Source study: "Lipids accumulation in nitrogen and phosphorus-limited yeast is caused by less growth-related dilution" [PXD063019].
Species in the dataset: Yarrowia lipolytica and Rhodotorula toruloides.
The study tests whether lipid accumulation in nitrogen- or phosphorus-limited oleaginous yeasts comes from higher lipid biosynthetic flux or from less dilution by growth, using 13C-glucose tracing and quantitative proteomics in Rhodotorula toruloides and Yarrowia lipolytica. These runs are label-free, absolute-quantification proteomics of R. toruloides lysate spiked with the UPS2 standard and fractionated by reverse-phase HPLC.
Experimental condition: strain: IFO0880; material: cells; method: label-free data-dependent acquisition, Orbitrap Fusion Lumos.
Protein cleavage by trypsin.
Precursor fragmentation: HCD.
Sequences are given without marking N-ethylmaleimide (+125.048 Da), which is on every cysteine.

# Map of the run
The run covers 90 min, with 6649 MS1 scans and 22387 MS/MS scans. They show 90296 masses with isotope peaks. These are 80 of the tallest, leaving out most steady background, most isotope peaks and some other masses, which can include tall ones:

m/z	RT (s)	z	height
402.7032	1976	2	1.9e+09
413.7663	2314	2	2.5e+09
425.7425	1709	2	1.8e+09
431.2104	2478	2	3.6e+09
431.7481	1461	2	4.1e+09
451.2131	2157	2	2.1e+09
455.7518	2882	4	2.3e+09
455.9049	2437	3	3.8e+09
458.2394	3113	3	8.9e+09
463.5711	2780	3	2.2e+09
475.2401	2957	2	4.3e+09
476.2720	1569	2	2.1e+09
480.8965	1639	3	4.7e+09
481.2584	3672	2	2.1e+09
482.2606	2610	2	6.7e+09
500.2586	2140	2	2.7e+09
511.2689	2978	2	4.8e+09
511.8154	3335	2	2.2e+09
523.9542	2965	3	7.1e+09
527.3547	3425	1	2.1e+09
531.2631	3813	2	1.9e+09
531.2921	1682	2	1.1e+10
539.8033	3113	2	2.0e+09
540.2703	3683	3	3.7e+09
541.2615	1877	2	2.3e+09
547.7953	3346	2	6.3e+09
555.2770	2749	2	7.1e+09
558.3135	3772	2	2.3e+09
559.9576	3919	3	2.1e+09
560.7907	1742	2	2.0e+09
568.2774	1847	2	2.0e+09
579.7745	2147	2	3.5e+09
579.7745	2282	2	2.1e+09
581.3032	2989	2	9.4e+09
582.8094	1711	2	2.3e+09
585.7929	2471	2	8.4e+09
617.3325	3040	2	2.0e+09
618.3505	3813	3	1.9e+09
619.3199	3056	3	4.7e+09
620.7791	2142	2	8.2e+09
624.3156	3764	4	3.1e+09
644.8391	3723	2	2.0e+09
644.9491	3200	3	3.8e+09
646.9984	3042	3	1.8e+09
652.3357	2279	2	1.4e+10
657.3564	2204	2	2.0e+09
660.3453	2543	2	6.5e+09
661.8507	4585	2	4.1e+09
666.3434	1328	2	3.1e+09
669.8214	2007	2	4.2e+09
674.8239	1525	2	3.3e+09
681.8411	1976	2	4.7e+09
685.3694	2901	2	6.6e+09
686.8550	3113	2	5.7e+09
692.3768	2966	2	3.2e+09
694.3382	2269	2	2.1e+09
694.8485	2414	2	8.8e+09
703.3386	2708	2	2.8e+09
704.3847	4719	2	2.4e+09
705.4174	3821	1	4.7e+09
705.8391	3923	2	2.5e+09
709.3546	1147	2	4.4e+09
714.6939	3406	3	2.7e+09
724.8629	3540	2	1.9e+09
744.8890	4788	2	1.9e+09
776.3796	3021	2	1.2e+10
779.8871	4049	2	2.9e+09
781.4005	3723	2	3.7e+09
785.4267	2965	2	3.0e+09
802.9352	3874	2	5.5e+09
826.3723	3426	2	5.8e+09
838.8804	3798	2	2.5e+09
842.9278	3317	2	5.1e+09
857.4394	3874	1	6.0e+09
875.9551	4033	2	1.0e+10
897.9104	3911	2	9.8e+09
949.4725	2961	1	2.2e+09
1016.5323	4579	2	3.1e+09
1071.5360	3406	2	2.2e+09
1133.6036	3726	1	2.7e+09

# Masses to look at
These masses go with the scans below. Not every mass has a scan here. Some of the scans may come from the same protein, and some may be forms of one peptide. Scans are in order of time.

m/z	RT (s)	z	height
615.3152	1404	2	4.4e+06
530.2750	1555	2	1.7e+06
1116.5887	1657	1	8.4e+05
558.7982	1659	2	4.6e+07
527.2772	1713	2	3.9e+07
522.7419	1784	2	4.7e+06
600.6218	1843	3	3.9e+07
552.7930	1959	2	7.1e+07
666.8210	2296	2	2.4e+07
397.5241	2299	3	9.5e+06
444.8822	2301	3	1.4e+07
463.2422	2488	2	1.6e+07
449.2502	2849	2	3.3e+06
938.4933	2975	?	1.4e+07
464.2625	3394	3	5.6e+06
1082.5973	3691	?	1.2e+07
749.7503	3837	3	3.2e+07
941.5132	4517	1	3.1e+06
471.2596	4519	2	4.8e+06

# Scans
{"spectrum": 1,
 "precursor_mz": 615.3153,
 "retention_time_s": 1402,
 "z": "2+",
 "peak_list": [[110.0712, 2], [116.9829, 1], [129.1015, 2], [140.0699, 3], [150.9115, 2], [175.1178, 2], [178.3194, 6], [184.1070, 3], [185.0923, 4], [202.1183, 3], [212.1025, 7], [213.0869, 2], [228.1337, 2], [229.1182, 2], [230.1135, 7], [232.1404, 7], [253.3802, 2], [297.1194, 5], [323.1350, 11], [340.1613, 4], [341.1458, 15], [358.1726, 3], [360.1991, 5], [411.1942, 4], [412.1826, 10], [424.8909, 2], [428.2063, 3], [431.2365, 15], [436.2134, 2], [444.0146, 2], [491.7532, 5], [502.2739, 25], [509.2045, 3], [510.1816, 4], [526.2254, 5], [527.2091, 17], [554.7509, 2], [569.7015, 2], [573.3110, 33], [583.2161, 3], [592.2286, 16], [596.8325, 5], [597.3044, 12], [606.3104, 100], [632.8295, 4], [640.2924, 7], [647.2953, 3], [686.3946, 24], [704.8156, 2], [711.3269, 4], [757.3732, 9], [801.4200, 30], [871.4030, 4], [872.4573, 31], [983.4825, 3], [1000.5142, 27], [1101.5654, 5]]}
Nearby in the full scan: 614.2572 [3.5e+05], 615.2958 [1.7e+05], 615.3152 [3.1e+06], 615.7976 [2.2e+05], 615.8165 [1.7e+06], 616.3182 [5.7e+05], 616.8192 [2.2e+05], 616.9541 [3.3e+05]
Interpretation: QTQADLAAAQGR
Estimated confidence: high, 99%
What each peak is: y1 175.1178, y2 232.1404, y3 360.1991, y4 431.2365, y5 502.2739, y6 573.3110, y7 686.3946, y8 801.4200, y9 872.4573, y10 1000.5142, y11 1101.5654, b2 230.1135, b3 358.1726, y10-NH3 983.4825, y10-H2O^2 491.7532, b2-H2O 212.1025, b2-NH3 213.0869, b3-H2O 340.1613, b3-NH3 341.1458, b4-H2O 411.1942, b4-NH3 412.1826, b5-H2O 526.2254, b5-NH3 527.2091, b6-NH3 640.2924, b7-NH3 711.3269, a2 202.1183, prec-H2O^2 606.3104, int DL 229.1182

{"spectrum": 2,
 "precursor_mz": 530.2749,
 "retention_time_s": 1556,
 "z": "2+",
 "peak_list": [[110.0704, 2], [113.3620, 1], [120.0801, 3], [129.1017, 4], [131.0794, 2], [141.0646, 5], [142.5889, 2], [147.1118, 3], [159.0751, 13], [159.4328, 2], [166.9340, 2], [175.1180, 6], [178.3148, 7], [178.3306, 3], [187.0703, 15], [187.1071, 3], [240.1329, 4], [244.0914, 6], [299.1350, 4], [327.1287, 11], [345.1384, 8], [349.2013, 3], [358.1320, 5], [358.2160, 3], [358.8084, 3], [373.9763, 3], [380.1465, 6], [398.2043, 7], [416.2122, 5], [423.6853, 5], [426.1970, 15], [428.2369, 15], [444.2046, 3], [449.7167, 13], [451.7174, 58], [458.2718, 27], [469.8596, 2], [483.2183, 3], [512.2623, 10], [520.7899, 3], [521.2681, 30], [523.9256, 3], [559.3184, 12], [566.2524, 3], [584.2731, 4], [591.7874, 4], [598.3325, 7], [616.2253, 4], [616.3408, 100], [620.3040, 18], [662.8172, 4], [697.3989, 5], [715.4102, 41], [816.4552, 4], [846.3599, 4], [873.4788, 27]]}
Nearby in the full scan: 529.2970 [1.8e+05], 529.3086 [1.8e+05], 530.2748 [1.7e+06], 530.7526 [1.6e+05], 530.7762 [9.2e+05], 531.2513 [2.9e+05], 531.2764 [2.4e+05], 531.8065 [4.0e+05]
Interpretation: GEGTVGTPSVR
Estimated confidence: high, 99%
What each peak is: y1 175.1180, y4 458.2718, y5 559.3184, y6 616.3408, y7 715.4102, y8 816.4552, y9 873.4788, b2 187.0703, b3 244.0914, b4 345.1384, b5 444.2046, y6-H2O 598.3325, y7-H2O 697.3989, y7-H2O^2 349.2013, y9-H2O^2 428.2369, b4-H2O 327.1287, b5-H2O 426.1970, b6-H2O 483.2183, b7-H2O 584.2731, a2 159.0751, a5 416.2122, prec-H2O^2 521.2681, int SV 187.1071

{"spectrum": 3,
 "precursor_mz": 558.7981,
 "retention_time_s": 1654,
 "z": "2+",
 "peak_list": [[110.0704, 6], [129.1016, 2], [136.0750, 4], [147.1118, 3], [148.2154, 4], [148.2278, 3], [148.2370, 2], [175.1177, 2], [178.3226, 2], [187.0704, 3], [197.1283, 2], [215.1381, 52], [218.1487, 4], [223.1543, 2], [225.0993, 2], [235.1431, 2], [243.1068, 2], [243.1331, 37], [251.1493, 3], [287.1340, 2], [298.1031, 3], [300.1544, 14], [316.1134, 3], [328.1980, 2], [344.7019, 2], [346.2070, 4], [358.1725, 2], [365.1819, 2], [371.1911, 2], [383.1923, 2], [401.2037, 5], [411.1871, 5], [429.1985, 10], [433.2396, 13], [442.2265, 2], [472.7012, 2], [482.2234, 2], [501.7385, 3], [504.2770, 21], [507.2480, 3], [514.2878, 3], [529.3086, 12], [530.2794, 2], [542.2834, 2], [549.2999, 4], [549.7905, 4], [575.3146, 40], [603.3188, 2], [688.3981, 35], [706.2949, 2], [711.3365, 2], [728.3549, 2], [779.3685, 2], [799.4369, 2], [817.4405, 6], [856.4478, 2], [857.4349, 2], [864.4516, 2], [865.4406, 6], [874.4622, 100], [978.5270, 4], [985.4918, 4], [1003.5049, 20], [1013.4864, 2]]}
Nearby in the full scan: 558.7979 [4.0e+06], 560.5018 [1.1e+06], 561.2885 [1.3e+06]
Interpretation: LEGELAASQAK
Estimated confidence: high, 99%
What each peak is: y1 147.1118, y2 218.1487, y3 346.2070, y4 433.2396, y5 504.2770, y6 575.3146, y7 688.3981, y7^2 344.7019, y8 817.4405, y9 874.4622, y10 1003.5049, b2 243.1331, b3 300.1544, b4 429.1985, b5 542.2834, y1-H2O 129.1016, y3-H2O 328.1980, y8-H2O 799.4369, y9-H2O 856.4478, y9-NH3 857.4349, y10-H2O 985.4918, b4-H2O 411.1871, a2 215.1381, a4 401.2037, a5 514.2878, prec-H2O^2 549.7905, int EG 187.0704, int ASQ 287.1340, int EGE-H2O 298.1031, int EGE 316.1134, int AASQ 358.1725, int GELA 371.1911

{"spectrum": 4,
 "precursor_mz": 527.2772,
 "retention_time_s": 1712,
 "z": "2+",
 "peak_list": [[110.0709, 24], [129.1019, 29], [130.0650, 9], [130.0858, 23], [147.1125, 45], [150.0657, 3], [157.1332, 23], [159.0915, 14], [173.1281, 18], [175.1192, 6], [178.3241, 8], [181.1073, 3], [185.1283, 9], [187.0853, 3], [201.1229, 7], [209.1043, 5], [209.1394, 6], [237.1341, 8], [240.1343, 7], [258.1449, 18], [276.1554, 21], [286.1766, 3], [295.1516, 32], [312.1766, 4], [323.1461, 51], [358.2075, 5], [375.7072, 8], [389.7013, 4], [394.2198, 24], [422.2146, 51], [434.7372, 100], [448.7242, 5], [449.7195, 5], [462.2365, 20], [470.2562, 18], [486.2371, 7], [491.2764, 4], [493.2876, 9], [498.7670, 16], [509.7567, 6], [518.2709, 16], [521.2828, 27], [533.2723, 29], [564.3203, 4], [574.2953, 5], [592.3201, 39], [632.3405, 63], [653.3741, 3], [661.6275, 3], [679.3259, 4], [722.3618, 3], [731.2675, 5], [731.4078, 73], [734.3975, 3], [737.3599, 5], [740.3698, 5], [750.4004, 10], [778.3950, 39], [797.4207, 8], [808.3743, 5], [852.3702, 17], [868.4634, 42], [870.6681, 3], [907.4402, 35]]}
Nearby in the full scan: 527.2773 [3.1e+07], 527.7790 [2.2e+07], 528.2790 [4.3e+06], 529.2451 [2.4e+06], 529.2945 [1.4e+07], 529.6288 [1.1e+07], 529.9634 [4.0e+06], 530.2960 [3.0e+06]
Interpretation: GGAHVVAWEK
Estimated confidence: high, 99%
What each peak is: y1 147.1125, y2 276.1554, y3 462.2365, y4 533.2723, y5 632.3405, y6 731.4078, y7 868.4634, y7^2 434.7372, y8^2 470.2562, y9^2 498.7670, b4 323.1461, b5 422.2146, b6 521.2828, b7 592.3201, b8 778.3950, b8^2 389.7013, b9 907.4402, y1-H2O 129.1019, y1-NH3 130.0858, y2-H2O 258.1449, a4 295.1516, a5 394.2198, a6 493.2876, a8 750.4004, prec-H2O^2 518.2709, int AH-CO 181.1073, int AH 209.1043, int HV-CO 209.1394, int HV 237.1341, int VAWE 486.2371, Imm-H 110.0709, Imm-W 159.0915

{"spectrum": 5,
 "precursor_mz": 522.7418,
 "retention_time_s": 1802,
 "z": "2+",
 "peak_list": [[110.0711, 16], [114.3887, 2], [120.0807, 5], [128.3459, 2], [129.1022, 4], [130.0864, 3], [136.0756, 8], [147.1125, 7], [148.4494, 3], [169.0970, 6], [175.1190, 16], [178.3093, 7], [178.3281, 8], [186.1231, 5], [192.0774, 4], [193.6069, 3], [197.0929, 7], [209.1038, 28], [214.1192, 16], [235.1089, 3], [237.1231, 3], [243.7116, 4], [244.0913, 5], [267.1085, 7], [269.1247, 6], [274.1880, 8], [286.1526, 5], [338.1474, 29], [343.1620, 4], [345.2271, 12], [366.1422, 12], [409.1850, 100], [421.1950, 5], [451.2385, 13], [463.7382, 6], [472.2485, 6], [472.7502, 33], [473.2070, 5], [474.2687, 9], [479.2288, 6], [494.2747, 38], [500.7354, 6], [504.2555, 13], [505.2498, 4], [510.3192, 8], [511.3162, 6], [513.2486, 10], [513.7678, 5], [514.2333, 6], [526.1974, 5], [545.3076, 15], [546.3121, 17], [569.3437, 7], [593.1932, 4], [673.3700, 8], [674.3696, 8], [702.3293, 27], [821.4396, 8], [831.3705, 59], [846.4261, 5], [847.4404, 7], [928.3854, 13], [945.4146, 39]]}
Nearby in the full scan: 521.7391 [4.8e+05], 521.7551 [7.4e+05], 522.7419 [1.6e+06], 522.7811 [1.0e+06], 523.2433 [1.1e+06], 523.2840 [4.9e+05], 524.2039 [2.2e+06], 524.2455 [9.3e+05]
Interpretation: VNECEAVR
Estimated confidence: high, 99%
What each peak is: y1 175.1190, y2 274.1880, y3 345.2271, y4 474.2687, y5 702.3293, y6 831.3705, y7 945.4146, y7^2 473.2070, b2 214.1192, b3 343.1620, y7-NH3 928.3854, b2-NH3 197.0929, a2 186.1231, prec-NH3^2 514.2333

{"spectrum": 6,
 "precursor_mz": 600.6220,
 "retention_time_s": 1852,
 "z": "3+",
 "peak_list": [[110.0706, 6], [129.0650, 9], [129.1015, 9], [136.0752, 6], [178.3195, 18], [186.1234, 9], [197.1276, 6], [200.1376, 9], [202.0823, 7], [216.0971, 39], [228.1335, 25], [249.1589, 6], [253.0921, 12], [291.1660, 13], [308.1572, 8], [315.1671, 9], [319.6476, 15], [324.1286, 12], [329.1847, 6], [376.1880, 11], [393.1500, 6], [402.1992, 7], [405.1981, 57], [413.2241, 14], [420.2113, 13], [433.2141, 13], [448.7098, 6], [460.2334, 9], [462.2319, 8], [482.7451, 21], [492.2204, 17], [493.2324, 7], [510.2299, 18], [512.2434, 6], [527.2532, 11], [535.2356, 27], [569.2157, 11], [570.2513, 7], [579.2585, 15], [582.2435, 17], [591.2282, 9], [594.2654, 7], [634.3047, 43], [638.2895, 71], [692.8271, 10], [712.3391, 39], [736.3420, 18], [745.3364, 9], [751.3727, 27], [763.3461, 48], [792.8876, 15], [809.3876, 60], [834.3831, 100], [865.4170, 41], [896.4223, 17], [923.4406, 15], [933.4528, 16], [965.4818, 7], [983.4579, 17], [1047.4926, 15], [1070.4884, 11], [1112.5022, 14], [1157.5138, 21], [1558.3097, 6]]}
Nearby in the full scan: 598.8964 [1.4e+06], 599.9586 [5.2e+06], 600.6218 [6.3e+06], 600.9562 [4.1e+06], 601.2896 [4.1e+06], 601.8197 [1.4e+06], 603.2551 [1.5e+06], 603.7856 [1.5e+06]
Interpretation: TNLSNLSSSSPPSDHTR
Estimated confidence: high, 99%
What each peak is: y3 413.2241, y6 712.3391, y7 809.3876, y7^2 405.1981, y8 896.4223, y8^2 448.7098, y9 983.4579, y10 1070.4884, y11 1157.5138, y11^2 579.2585, y13^2 692.8271, y14^2 736.3420, y15^2 792.8876, b2 216.0971, b3 329.1847, y11-H2O^2 570.2513, b5-H2O 512.2434, int NLS 315.1671, int SNLS 402.1992, Imm-H 110.0706
Probably mixed in: DHASVQINVAEVDESGK (3+), giving b2 253.0921, y3 291.1660, b3 324.1286, y4 420.2113, b5 510.2299, y5 535.2356, y6 634.3047, b6 638.2895, b7 751.3727, y7 763.3461, y8 834.3831, b8 865.4170, y9 933.4528, y10 1047.4926

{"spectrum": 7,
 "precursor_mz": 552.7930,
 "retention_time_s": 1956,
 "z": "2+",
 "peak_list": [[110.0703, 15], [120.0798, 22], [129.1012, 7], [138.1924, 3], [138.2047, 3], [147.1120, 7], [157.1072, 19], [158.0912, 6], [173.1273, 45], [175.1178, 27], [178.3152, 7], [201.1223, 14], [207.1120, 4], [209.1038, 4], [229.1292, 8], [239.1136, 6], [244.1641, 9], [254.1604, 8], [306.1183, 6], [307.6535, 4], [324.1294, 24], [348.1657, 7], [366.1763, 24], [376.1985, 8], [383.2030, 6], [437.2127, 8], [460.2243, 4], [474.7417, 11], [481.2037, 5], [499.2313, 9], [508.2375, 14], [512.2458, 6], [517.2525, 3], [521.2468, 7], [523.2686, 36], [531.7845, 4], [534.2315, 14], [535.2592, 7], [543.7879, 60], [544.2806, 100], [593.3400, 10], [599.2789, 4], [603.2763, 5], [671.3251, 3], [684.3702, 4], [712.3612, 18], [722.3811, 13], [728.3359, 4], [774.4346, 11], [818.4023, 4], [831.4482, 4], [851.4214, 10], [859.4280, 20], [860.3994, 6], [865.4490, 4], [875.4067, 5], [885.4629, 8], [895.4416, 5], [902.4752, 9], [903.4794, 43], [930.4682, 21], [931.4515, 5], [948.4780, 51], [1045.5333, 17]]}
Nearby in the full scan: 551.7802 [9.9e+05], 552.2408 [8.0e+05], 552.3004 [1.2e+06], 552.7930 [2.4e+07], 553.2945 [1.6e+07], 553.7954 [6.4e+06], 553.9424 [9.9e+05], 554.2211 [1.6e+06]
Interpretation: RPEESIFAR
Estimated confidence: high, 99%
What each peak is: y1 175.1178, y5 593.3400, y6 722.3811, y7 851.4214, y8 948.4780, y8^2 474.7417, b2 254.1604, b3 383.2030, b4 512.2458, b5 599.2789, b6 712.3612, b7 859.4280, b8 930.4682, y1-H2O 157.1072, y1-NH3 158.0912, y2-NH3 229.1292, y3-NH3 376.1985, y8-NH3 931.4515, b3-NH3 366.1763, a6 684.3702, a8 902.4752, prec-H2O^2 543.7879, prec-NH3^2 544.2806, int SI-CO 173.1273, int SI 201.1223, Imm-F 120.0798

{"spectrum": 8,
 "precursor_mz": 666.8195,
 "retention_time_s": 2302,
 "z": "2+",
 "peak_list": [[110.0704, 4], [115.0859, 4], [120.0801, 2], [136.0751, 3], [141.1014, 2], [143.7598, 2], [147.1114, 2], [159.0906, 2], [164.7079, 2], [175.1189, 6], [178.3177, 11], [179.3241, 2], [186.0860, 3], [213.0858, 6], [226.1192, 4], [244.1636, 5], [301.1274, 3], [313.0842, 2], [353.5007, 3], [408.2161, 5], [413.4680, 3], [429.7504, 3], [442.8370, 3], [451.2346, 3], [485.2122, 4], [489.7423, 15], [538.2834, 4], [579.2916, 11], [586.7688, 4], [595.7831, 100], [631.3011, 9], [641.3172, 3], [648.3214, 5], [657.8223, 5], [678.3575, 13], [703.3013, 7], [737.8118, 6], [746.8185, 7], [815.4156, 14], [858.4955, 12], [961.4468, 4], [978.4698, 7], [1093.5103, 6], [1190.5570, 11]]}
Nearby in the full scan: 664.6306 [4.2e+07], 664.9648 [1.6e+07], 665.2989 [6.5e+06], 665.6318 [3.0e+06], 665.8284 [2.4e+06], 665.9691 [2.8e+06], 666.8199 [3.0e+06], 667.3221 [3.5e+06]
Interpretation: AAPDYHVQFER
Estimated confidence: high, 99%
What each peak is: y1 175.1189, y3 451.2346, y4 579.2916, y5 678.3575, y6 815.4156, y6^2 408.2161, y7 978.4698, y7^2 489.7423, y8 1093.5103, y9 1190.5570, y9^2 595.7831, y10^2 631.3011, y7-NH3 961.4468, a2 115.0859, prec-H2O^2 657.8223, int PD 213.0858, int YH 301.1274, Imm-H 110.0704, Imm-F 120.0801, Imm-Y 136.0751

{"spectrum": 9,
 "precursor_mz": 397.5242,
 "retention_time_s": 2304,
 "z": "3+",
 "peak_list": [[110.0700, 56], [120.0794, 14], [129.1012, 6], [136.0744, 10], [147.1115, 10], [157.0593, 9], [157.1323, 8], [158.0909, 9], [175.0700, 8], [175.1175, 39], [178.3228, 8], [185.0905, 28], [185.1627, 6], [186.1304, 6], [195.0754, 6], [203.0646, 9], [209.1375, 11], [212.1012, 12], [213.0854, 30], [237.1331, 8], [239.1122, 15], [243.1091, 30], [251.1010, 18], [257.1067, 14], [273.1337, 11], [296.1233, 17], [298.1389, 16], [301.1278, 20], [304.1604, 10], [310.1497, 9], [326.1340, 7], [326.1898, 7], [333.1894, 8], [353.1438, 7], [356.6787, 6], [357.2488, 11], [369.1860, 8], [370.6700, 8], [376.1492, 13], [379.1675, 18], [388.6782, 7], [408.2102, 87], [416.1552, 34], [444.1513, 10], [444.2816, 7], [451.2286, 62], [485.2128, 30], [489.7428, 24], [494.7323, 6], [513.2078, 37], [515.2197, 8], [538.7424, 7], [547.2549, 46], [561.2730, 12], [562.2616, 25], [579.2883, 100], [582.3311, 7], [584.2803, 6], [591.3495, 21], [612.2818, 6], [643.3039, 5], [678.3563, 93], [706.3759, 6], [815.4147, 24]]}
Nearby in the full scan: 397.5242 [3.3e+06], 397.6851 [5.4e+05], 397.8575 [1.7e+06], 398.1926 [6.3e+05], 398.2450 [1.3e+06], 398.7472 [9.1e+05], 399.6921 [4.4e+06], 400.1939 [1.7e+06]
Relative to scan 8, this peptide measures about 142.07 Da lighter. The peaks in common include that scan's y1, y3, y4, y5, y6, y6^2 and y7^2.
Interpretation: PDYHVQFER
Estimated confidence: high, 99%
What each peak is: y1 175.1175, y2 304.1604, y3 451.2286, y4 579.2883, y5 678.3563, y6 815.4147, y6^2 408.2102, y7^2 489.7428, y8^2 547.2549, b2 213.0854, b3 376.1492, b4 513.2078, b4^2 257.1067, b5 612.2818, b6^2 370.6700, y1-NH3 158.0909, y4-H2O 561.2730, y4-NH3 562.2616, y8-NH3^2 538.7424, b2-H2O 195.0754, a2 185.0905, a4 485.2128, a5 584.2803, int HV-CO 209.1375, int HV 237.1331, int YH-CO 273.1337, int YH 301.1278, int DYH 416.1552, int DYHV 515.2197, Imm-H 110.0700, Imm-F 120.0794, Imm-Y 136.0744

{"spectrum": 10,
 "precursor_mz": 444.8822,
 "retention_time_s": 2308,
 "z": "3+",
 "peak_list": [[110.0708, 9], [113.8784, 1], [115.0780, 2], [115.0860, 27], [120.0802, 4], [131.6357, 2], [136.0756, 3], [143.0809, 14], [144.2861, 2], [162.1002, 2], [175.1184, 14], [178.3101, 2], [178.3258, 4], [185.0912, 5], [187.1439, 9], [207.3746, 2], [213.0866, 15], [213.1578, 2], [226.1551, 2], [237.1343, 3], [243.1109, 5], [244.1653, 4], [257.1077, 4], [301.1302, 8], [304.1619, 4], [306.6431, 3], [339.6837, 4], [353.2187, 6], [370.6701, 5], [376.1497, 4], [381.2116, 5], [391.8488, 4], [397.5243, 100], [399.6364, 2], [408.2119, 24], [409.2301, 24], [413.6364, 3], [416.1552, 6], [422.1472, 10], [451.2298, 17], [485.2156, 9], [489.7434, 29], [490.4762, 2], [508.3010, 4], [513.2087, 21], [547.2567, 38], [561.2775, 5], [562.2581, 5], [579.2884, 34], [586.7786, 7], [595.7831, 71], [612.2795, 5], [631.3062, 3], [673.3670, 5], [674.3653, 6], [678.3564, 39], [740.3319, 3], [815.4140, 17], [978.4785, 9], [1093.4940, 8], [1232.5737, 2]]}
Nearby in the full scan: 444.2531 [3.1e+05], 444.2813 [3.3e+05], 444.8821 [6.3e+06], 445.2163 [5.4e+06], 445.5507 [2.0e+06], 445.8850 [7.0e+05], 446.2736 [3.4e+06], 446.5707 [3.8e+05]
Same neutral mass as scan 8, in a different charge state and at about the same time. Recurring here: that scan's y4, y5, y6, y6^2, y7, y7^2, y9^2 and y10^2.
Interpretation: AAPDYHVQFER
Estimated confidence: high, 99%
What each peak is: y1 175.1184, y2 304.1619, y3 451.2298, y4 579.2884, y5 678.3564, y5^2 339.6837, y6 815.4140, y6^2 408.2119, y7 978.4785, y7^2 489.7434, y8^2 547.2567, y9^2 595.7831, y9^3 397.5243, y10^2 631.3062, b2 143.0809, y4-H2O 561.2775, y4-NH3 562.2581, y9-H2O^2 586.7786, a2 115.0860, int PD-CO 185.0912, int PD 213.0866, int HV 237.1343, int YH 301.1302, int PDY 376.1497, int DYH 416.1552, int PDYH 513.2087, int PDYHV 612.2795, int PDYHVQ 740.3319, Imm-H 110.0708, Imm-F 120.0802, Imm-Y 136.0756

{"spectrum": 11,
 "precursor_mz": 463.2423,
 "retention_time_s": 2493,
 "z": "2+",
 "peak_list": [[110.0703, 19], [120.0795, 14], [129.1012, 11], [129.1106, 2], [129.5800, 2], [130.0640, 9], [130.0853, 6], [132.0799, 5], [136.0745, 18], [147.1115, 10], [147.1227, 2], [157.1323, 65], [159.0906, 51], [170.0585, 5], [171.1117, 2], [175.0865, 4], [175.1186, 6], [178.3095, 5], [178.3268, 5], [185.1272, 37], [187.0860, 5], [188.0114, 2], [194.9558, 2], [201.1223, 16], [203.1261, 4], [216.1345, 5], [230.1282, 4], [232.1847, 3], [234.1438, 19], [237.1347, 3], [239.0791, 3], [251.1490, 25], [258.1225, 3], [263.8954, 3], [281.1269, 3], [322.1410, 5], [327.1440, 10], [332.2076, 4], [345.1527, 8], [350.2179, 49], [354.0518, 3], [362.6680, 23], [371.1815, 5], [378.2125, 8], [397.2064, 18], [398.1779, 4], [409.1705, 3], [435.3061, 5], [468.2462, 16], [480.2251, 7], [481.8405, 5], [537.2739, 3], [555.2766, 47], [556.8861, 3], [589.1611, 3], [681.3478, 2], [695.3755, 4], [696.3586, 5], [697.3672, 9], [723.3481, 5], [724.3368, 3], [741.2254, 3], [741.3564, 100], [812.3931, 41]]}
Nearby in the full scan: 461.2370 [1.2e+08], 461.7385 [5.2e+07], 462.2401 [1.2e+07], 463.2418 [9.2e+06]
Interpretation: LAWSAYSK
Estimated confidence: high, 99%
What each peak is: y1 147.1115, y2 234.1438, y3 397.2064, y4 468.2462, y5 555.2766, y6 741.3564, y6^2 371.1815, y7 812.3931, b2 185.1272, y1-H2O 129.1012, y1-NH3 130.0853, y2-H2O 216.1345, y5-H2O 537.2739, y6-H2O 723.3481, y6-NH3 724.3368, y6-NH3^2 362.6680, a2 157.1323, int AW-CO 230.1282, int AW 258.1225, int SAY 322.1410, int AWS-H2O 327.1440, int AWS 345.1527, int SAYS 409.1705, Imm-Y 136.0745, Imm-W 159.0906

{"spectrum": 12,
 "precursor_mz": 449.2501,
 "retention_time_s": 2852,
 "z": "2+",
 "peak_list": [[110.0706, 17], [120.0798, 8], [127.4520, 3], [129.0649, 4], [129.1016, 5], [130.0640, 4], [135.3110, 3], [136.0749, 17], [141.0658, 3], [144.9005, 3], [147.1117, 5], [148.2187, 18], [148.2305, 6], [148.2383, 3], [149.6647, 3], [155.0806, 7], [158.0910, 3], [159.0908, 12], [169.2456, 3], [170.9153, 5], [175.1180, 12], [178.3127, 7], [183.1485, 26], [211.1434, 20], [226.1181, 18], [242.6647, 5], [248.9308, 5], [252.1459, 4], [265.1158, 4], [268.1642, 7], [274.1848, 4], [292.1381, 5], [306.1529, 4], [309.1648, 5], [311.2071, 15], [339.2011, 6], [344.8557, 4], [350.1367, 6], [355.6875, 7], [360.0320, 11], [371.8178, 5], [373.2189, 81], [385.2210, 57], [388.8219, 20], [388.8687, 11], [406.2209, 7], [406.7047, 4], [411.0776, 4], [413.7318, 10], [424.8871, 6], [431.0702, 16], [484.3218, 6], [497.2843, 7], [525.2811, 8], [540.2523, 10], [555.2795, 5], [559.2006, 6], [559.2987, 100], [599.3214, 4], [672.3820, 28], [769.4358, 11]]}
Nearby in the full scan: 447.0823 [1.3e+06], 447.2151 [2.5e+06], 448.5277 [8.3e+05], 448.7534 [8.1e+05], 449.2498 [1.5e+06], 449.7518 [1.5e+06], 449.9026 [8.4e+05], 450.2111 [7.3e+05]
Interpretation: AGPLWPTR
Estimated confidence: high, 99%
What each peak is: y1 175.1180, y3 373.2189, y4 559.2987, y5 672.3820, y6 769.4358, y6^2 385.2210, y7^2 413.7318, b2 129.0649, b3 226.1181, b4 339.2011, b5 525.2811, y1-NH3 158.0910, a4 311.2071, a5 497.2843, int GP 155.0806, int PL-CO 183.1485, int PL 211.1434, int GPL 268.1642, Imm-W 159.0908

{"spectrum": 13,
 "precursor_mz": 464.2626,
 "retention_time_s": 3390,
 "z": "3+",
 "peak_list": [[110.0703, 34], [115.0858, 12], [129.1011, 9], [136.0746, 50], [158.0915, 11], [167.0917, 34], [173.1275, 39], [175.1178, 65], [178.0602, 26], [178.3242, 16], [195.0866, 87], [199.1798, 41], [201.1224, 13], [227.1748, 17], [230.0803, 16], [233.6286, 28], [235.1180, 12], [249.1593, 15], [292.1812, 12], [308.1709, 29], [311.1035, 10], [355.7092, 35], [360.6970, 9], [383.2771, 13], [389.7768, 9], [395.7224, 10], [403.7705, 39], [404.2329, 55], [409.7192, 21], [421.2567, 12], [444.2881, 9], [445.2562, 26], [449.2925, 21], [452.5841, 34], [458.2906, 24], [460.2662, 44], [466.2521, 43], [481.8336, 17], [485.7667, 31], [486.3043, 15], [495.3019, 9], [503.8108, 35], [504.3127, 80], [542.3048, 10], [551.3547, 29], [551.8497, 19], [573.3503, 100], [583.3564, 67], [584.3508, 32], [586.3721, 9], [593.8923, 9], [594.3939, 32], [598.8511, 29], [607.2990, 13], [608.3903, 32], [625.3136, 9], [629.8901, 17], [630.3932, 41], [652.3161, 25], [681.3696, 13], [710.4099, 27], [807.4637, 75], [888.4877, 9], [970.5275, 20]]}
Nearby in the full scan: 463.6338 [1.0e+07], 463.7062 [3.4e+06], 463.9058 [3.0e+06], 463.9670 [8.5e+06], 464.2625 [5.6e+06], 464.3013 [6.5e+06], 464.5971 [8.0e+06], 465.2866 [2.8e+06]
Interpretation: GHLLYPHLWVR
Estimated confidence: high, 99%
What each peak is: y1 175.1178, y3 460.2662, y4 573.3503, y5 710.4099, y5^2 355.7092, y6 807.4637, y6^2 404.2329, y7 970.5275, y7^2 485.7667, y8^2 542.3048, y9^2 598.8511, y10^3 445.2562, b2 195.0866, b3 308.1709, b4 421.2567, b6 681.3696, b7^2 409.7192, y1-NH3 158.0915, y6-NH3^2 395.7224, a2 167.0917, int LL-CO 199.1798, int LL 227.1748, int PH 235.1180, Imm-H 110.0703, Imm-Y 136.0746

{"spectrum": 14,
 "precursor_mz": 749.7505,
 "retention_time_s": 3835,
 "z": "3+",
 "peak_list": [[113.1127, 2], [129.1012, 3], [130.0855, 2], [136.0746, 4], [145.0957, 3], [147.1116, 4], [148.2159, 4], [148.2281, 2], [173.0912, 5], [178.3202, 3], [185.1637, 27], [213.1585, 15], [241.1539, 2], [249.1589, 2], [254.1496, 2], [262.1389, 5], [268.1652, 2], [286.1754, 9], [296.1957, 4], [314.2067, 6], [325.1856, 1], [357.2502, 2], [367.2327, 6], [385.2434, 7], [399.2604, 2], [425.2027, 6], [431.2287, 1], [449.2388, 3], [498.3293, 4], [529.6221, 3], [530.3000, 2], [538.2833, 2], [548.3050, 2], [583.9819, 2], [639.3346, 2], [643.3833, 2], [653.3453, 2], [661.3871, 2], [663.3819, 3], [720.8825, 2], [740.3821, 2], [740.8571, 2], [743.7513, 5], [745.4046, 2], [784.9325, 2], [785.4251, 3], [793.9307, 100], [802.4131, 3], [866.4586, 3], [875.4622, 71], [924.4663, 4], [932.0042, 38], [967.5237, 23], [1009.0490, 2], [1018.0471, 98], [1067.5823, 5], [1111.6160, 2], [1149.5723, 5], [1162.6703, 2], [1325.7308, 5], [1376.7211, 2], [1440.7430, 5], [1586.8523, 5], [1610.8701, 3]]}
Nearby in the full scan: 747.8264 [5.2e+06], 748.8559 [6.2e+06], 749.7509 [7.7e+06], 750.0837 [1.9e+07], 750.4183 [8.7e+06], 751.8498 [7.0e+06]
Interpretation: IVTALYPIARPQPSTTLYDK
Estimated confidence: high, 99%
What each peak is: y1 147.1116, y2 262.1389, y3 425.2027, y4 538.2833, y5 639.3346, y6 740.3821, y8 924.4663, y10 1149.5723, y11^2 653.3453, y12 1376.7211, y13^2 745.4046, y14 1586.8523, y14^2 793.9307, y15^2 875.4622, y16^2 932.0042, y17^2 967.5237, y18^2 1018.0471, y19^2 1067.5823, b2 213.1585, b3 314.2067, b4 385.2434, b5 498.3293, b6 661.3871, y1-H2O 129.1012, y1-NH3 130.0855, y14-H2O^2 784.9325, y14-NH3^2 785.4251, y15-H2O^2 866.4586, y18-H2O^2 1009.0490, b3-H2O 296.1957, b4-H2O 367.2327, b6-H2O 643.3833, a2 185.1637, a4 357.2502, prec-H2O^3 743.7513, int TA-CO 145.0957, int TA 173.0912, int TAL-H2O 268.1652, int TAL 286.1754, int TALY 449.2388, Imm-Y 136.0746

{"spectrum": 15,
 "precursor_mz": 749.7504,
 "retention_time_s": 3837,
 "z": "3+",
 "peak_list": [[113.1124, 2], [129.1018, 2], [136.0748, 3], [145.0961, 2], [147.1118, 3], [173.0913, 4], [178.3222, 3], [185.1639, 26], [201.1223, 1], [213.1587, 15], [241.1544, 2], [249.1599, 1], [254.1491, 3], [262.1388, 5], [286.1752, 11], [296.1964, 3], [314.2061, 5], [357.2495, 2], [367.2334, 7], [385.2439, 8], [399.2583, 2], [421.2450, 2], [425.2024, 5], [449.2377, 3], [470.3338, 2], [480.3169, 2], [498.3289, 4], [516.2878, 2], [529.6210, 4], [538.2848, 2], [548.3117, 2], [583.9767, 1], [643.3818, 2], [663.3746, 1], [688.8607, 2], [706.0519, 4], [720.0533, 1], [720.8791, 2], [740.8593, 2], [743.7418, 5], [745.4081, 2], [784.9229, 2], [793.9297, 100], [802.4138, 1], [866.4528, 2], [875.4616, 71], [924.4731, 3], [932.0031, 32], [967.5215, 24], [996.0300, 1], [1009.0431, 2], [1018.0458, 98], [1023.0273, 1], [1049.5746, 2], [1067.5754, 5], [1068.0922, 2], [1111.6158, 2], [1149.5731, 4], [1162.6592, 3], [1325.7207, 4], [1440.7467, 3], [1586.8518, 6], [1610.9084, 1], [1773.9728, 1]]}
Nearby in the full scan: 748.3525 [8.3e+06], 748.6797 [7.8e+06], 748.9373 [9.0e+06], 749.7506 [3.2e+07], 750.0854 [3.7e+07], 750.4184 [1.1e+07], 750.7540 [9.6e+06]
The same precursor as scan 14 and at about the same time. Shared peaks include scan 14's y13^2, y14, y14^2, y15^2, y16^2, y17^2, y18^2 and y19^2.
Interpretation: IVTALYPIARPQPSTTLYDK
Estimated confidence: high, 99%
What each peak is: y1 147.1118, y2 262.1388, y3 425.2024, y4 538.2848, y8 924.4731, y10 1149.5731, y12^2 688.8607, y13^2 745.4081, y14 1586.8518, y14^2 793.9297, y15^2 875.4616, y16^2 932.0031, y17^2 967.5215, y18^2 1018.0458, y19^2 1067.5754, b2 213.1587, b3 314.2061, b4 385.2439, b5 498.3289, y1-H2O 129.1018, y14-H2O^2 784.9229, y15-H2O^2 866.4528, y18-H2O^2 1009.0431, b3-H2O 296.1964, b4-H2O 367.2334, b5-H2O 480.3169, b6-H2O 643.3818, a2 185.1639, a4 357.2495, a5 470.3338, prec-H2O^3 743.7418, int TA-CO 145.0961, int TA 173.0913, int VT 201.1223, int TAL 286.1752, int TALY 449.2377, Imm-Y 136.0748

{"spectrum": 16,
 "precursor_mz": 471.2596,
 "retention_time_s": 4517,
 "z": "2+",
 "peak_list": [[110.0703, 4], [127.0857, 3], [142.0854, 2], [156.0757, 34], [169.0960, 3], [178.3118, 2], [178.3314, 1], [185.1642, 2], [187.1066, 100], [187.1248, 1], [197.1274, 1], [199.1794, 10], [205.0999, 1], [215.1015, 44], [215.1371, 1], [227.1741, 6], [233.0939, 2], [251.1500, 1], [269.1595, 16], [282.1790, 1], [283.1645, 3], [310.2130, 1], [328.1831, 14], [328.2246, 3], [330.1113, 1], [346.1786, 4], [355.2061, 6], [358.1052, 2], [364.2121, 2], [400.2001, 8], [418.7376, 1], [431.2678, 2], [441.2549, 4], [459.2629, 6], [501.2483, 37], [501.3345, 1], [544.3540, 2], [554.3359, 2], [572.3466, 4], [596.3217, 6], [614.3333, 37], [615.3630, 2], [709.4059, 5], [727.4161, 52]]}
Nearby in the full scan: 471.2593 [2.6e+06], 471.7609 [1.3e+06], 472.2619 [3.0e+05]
Interpretation: DVLLTMLH
Estimated confidence: high, 99%
What each peak is: y1 156.0757, y2 269.1595, y3 400.2001, y4 501.2483, y5 614.3333, y6 727.4161, y6^2 364.2121, b2 215.1015, b3 328.1831, y2-H2O 251.1500, y5-H2O 596.3217, y6-H2O 709.4059, y6-H2O^2 355.2061, a2 187.1066, int LT-H2O 197.1274, int LL-CO 199.1794, int TM-CO 205.0999, int LT 215.1371, int LL 227.1741, int TM 233.0939, int LLT-H2O 310.2130, int LLT 328.2246, int LTM 346.1786, int LLTM 459.2629, Imm-H 110.0703

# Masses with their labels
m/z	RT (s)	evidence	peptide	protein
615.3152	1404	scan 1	QTQADLAAAQGR	Uncharacterized protein (A0A2T0AAD6)
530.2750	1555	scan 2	GEGTVGTPSVR	FGENESH: predicted gene_9.358 protein (A0A0K3CPN4)
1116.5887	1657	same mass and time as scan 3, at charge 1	LEGELAASQAK	Uncharacterized protein (A0A2T0AAD6)
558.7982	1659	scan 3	LEGELAASQAK	Uncharacterized protein (A0A2T0AAD6)
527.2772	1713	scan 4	GGAHVVAWEK	Armadillo-type fold (A0A2T0A3L8)
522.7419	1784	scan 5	VNECEAVR	Uncharacterized protein (A0A2T0AAD6)
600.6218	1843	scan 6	TNLSNLSSSSPPSDHTR	Uncharacterized protein (A0A2T0AAD6)
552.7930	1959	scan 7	RPEESIFAR	Uncharacterized protein (A0A2T0AAD6)
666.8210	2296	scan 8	AAPDYHVQFER	Armadillo-type fold (A0A2T0A3L8)
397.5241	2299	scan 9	PDYHVQFER	Armadillo-type fold (A0A2T0A3L8)
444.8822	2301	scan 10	AAPDYHVQFER	Armadillo-type fold (A0A2T0A3L8)
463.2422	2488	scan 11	LAWSAYSK	Armadillo-type fold (A0A2T0A3L8)
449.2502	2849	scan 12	AGPLWPTR	Uncharacterized protein (A0A2T0AAD6)
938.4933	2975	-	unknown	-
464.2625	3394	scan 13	GHLLYPHLWVR	Armadillo-type fold (A0A2T0A3L8)
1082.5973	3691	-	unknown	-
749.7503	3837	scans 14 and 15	IVTALYPIARPQPSTTLYDK	Armadillo-type fold (A0A2T0A3L8)
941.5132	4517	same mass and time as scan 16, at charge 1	DVLLTMLH	Armadillo-type fold (A0A2T0A3L8)
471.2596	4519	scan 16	DVLLTMLH	Armadillo-type fold (A0A2T0A3L8)

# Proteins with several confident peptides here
- Scans 1, 3, 5, 6, 7 and 12: 6 peptides of Uncharacterized protein (AAT19DRAFT_13996, A0A2T0AAD6). These scans cover residues 138-146, 1108-1118, 1209-1220, 1261-1277, 1511-1518 and 1773-1780 of its 1822 residues.
- Scans 4, 8, 9, 10, 11, 13, 14, 15 and 16: 7 peptides of Armadillo-type fold (AAT19DRAFT_16480, A0A2T0A3L8). These scans cover residues 677-686, 1566-1585, 1839-1846, 2144-2154, 2445-2452 and 2558-2568 of its 2843 residues.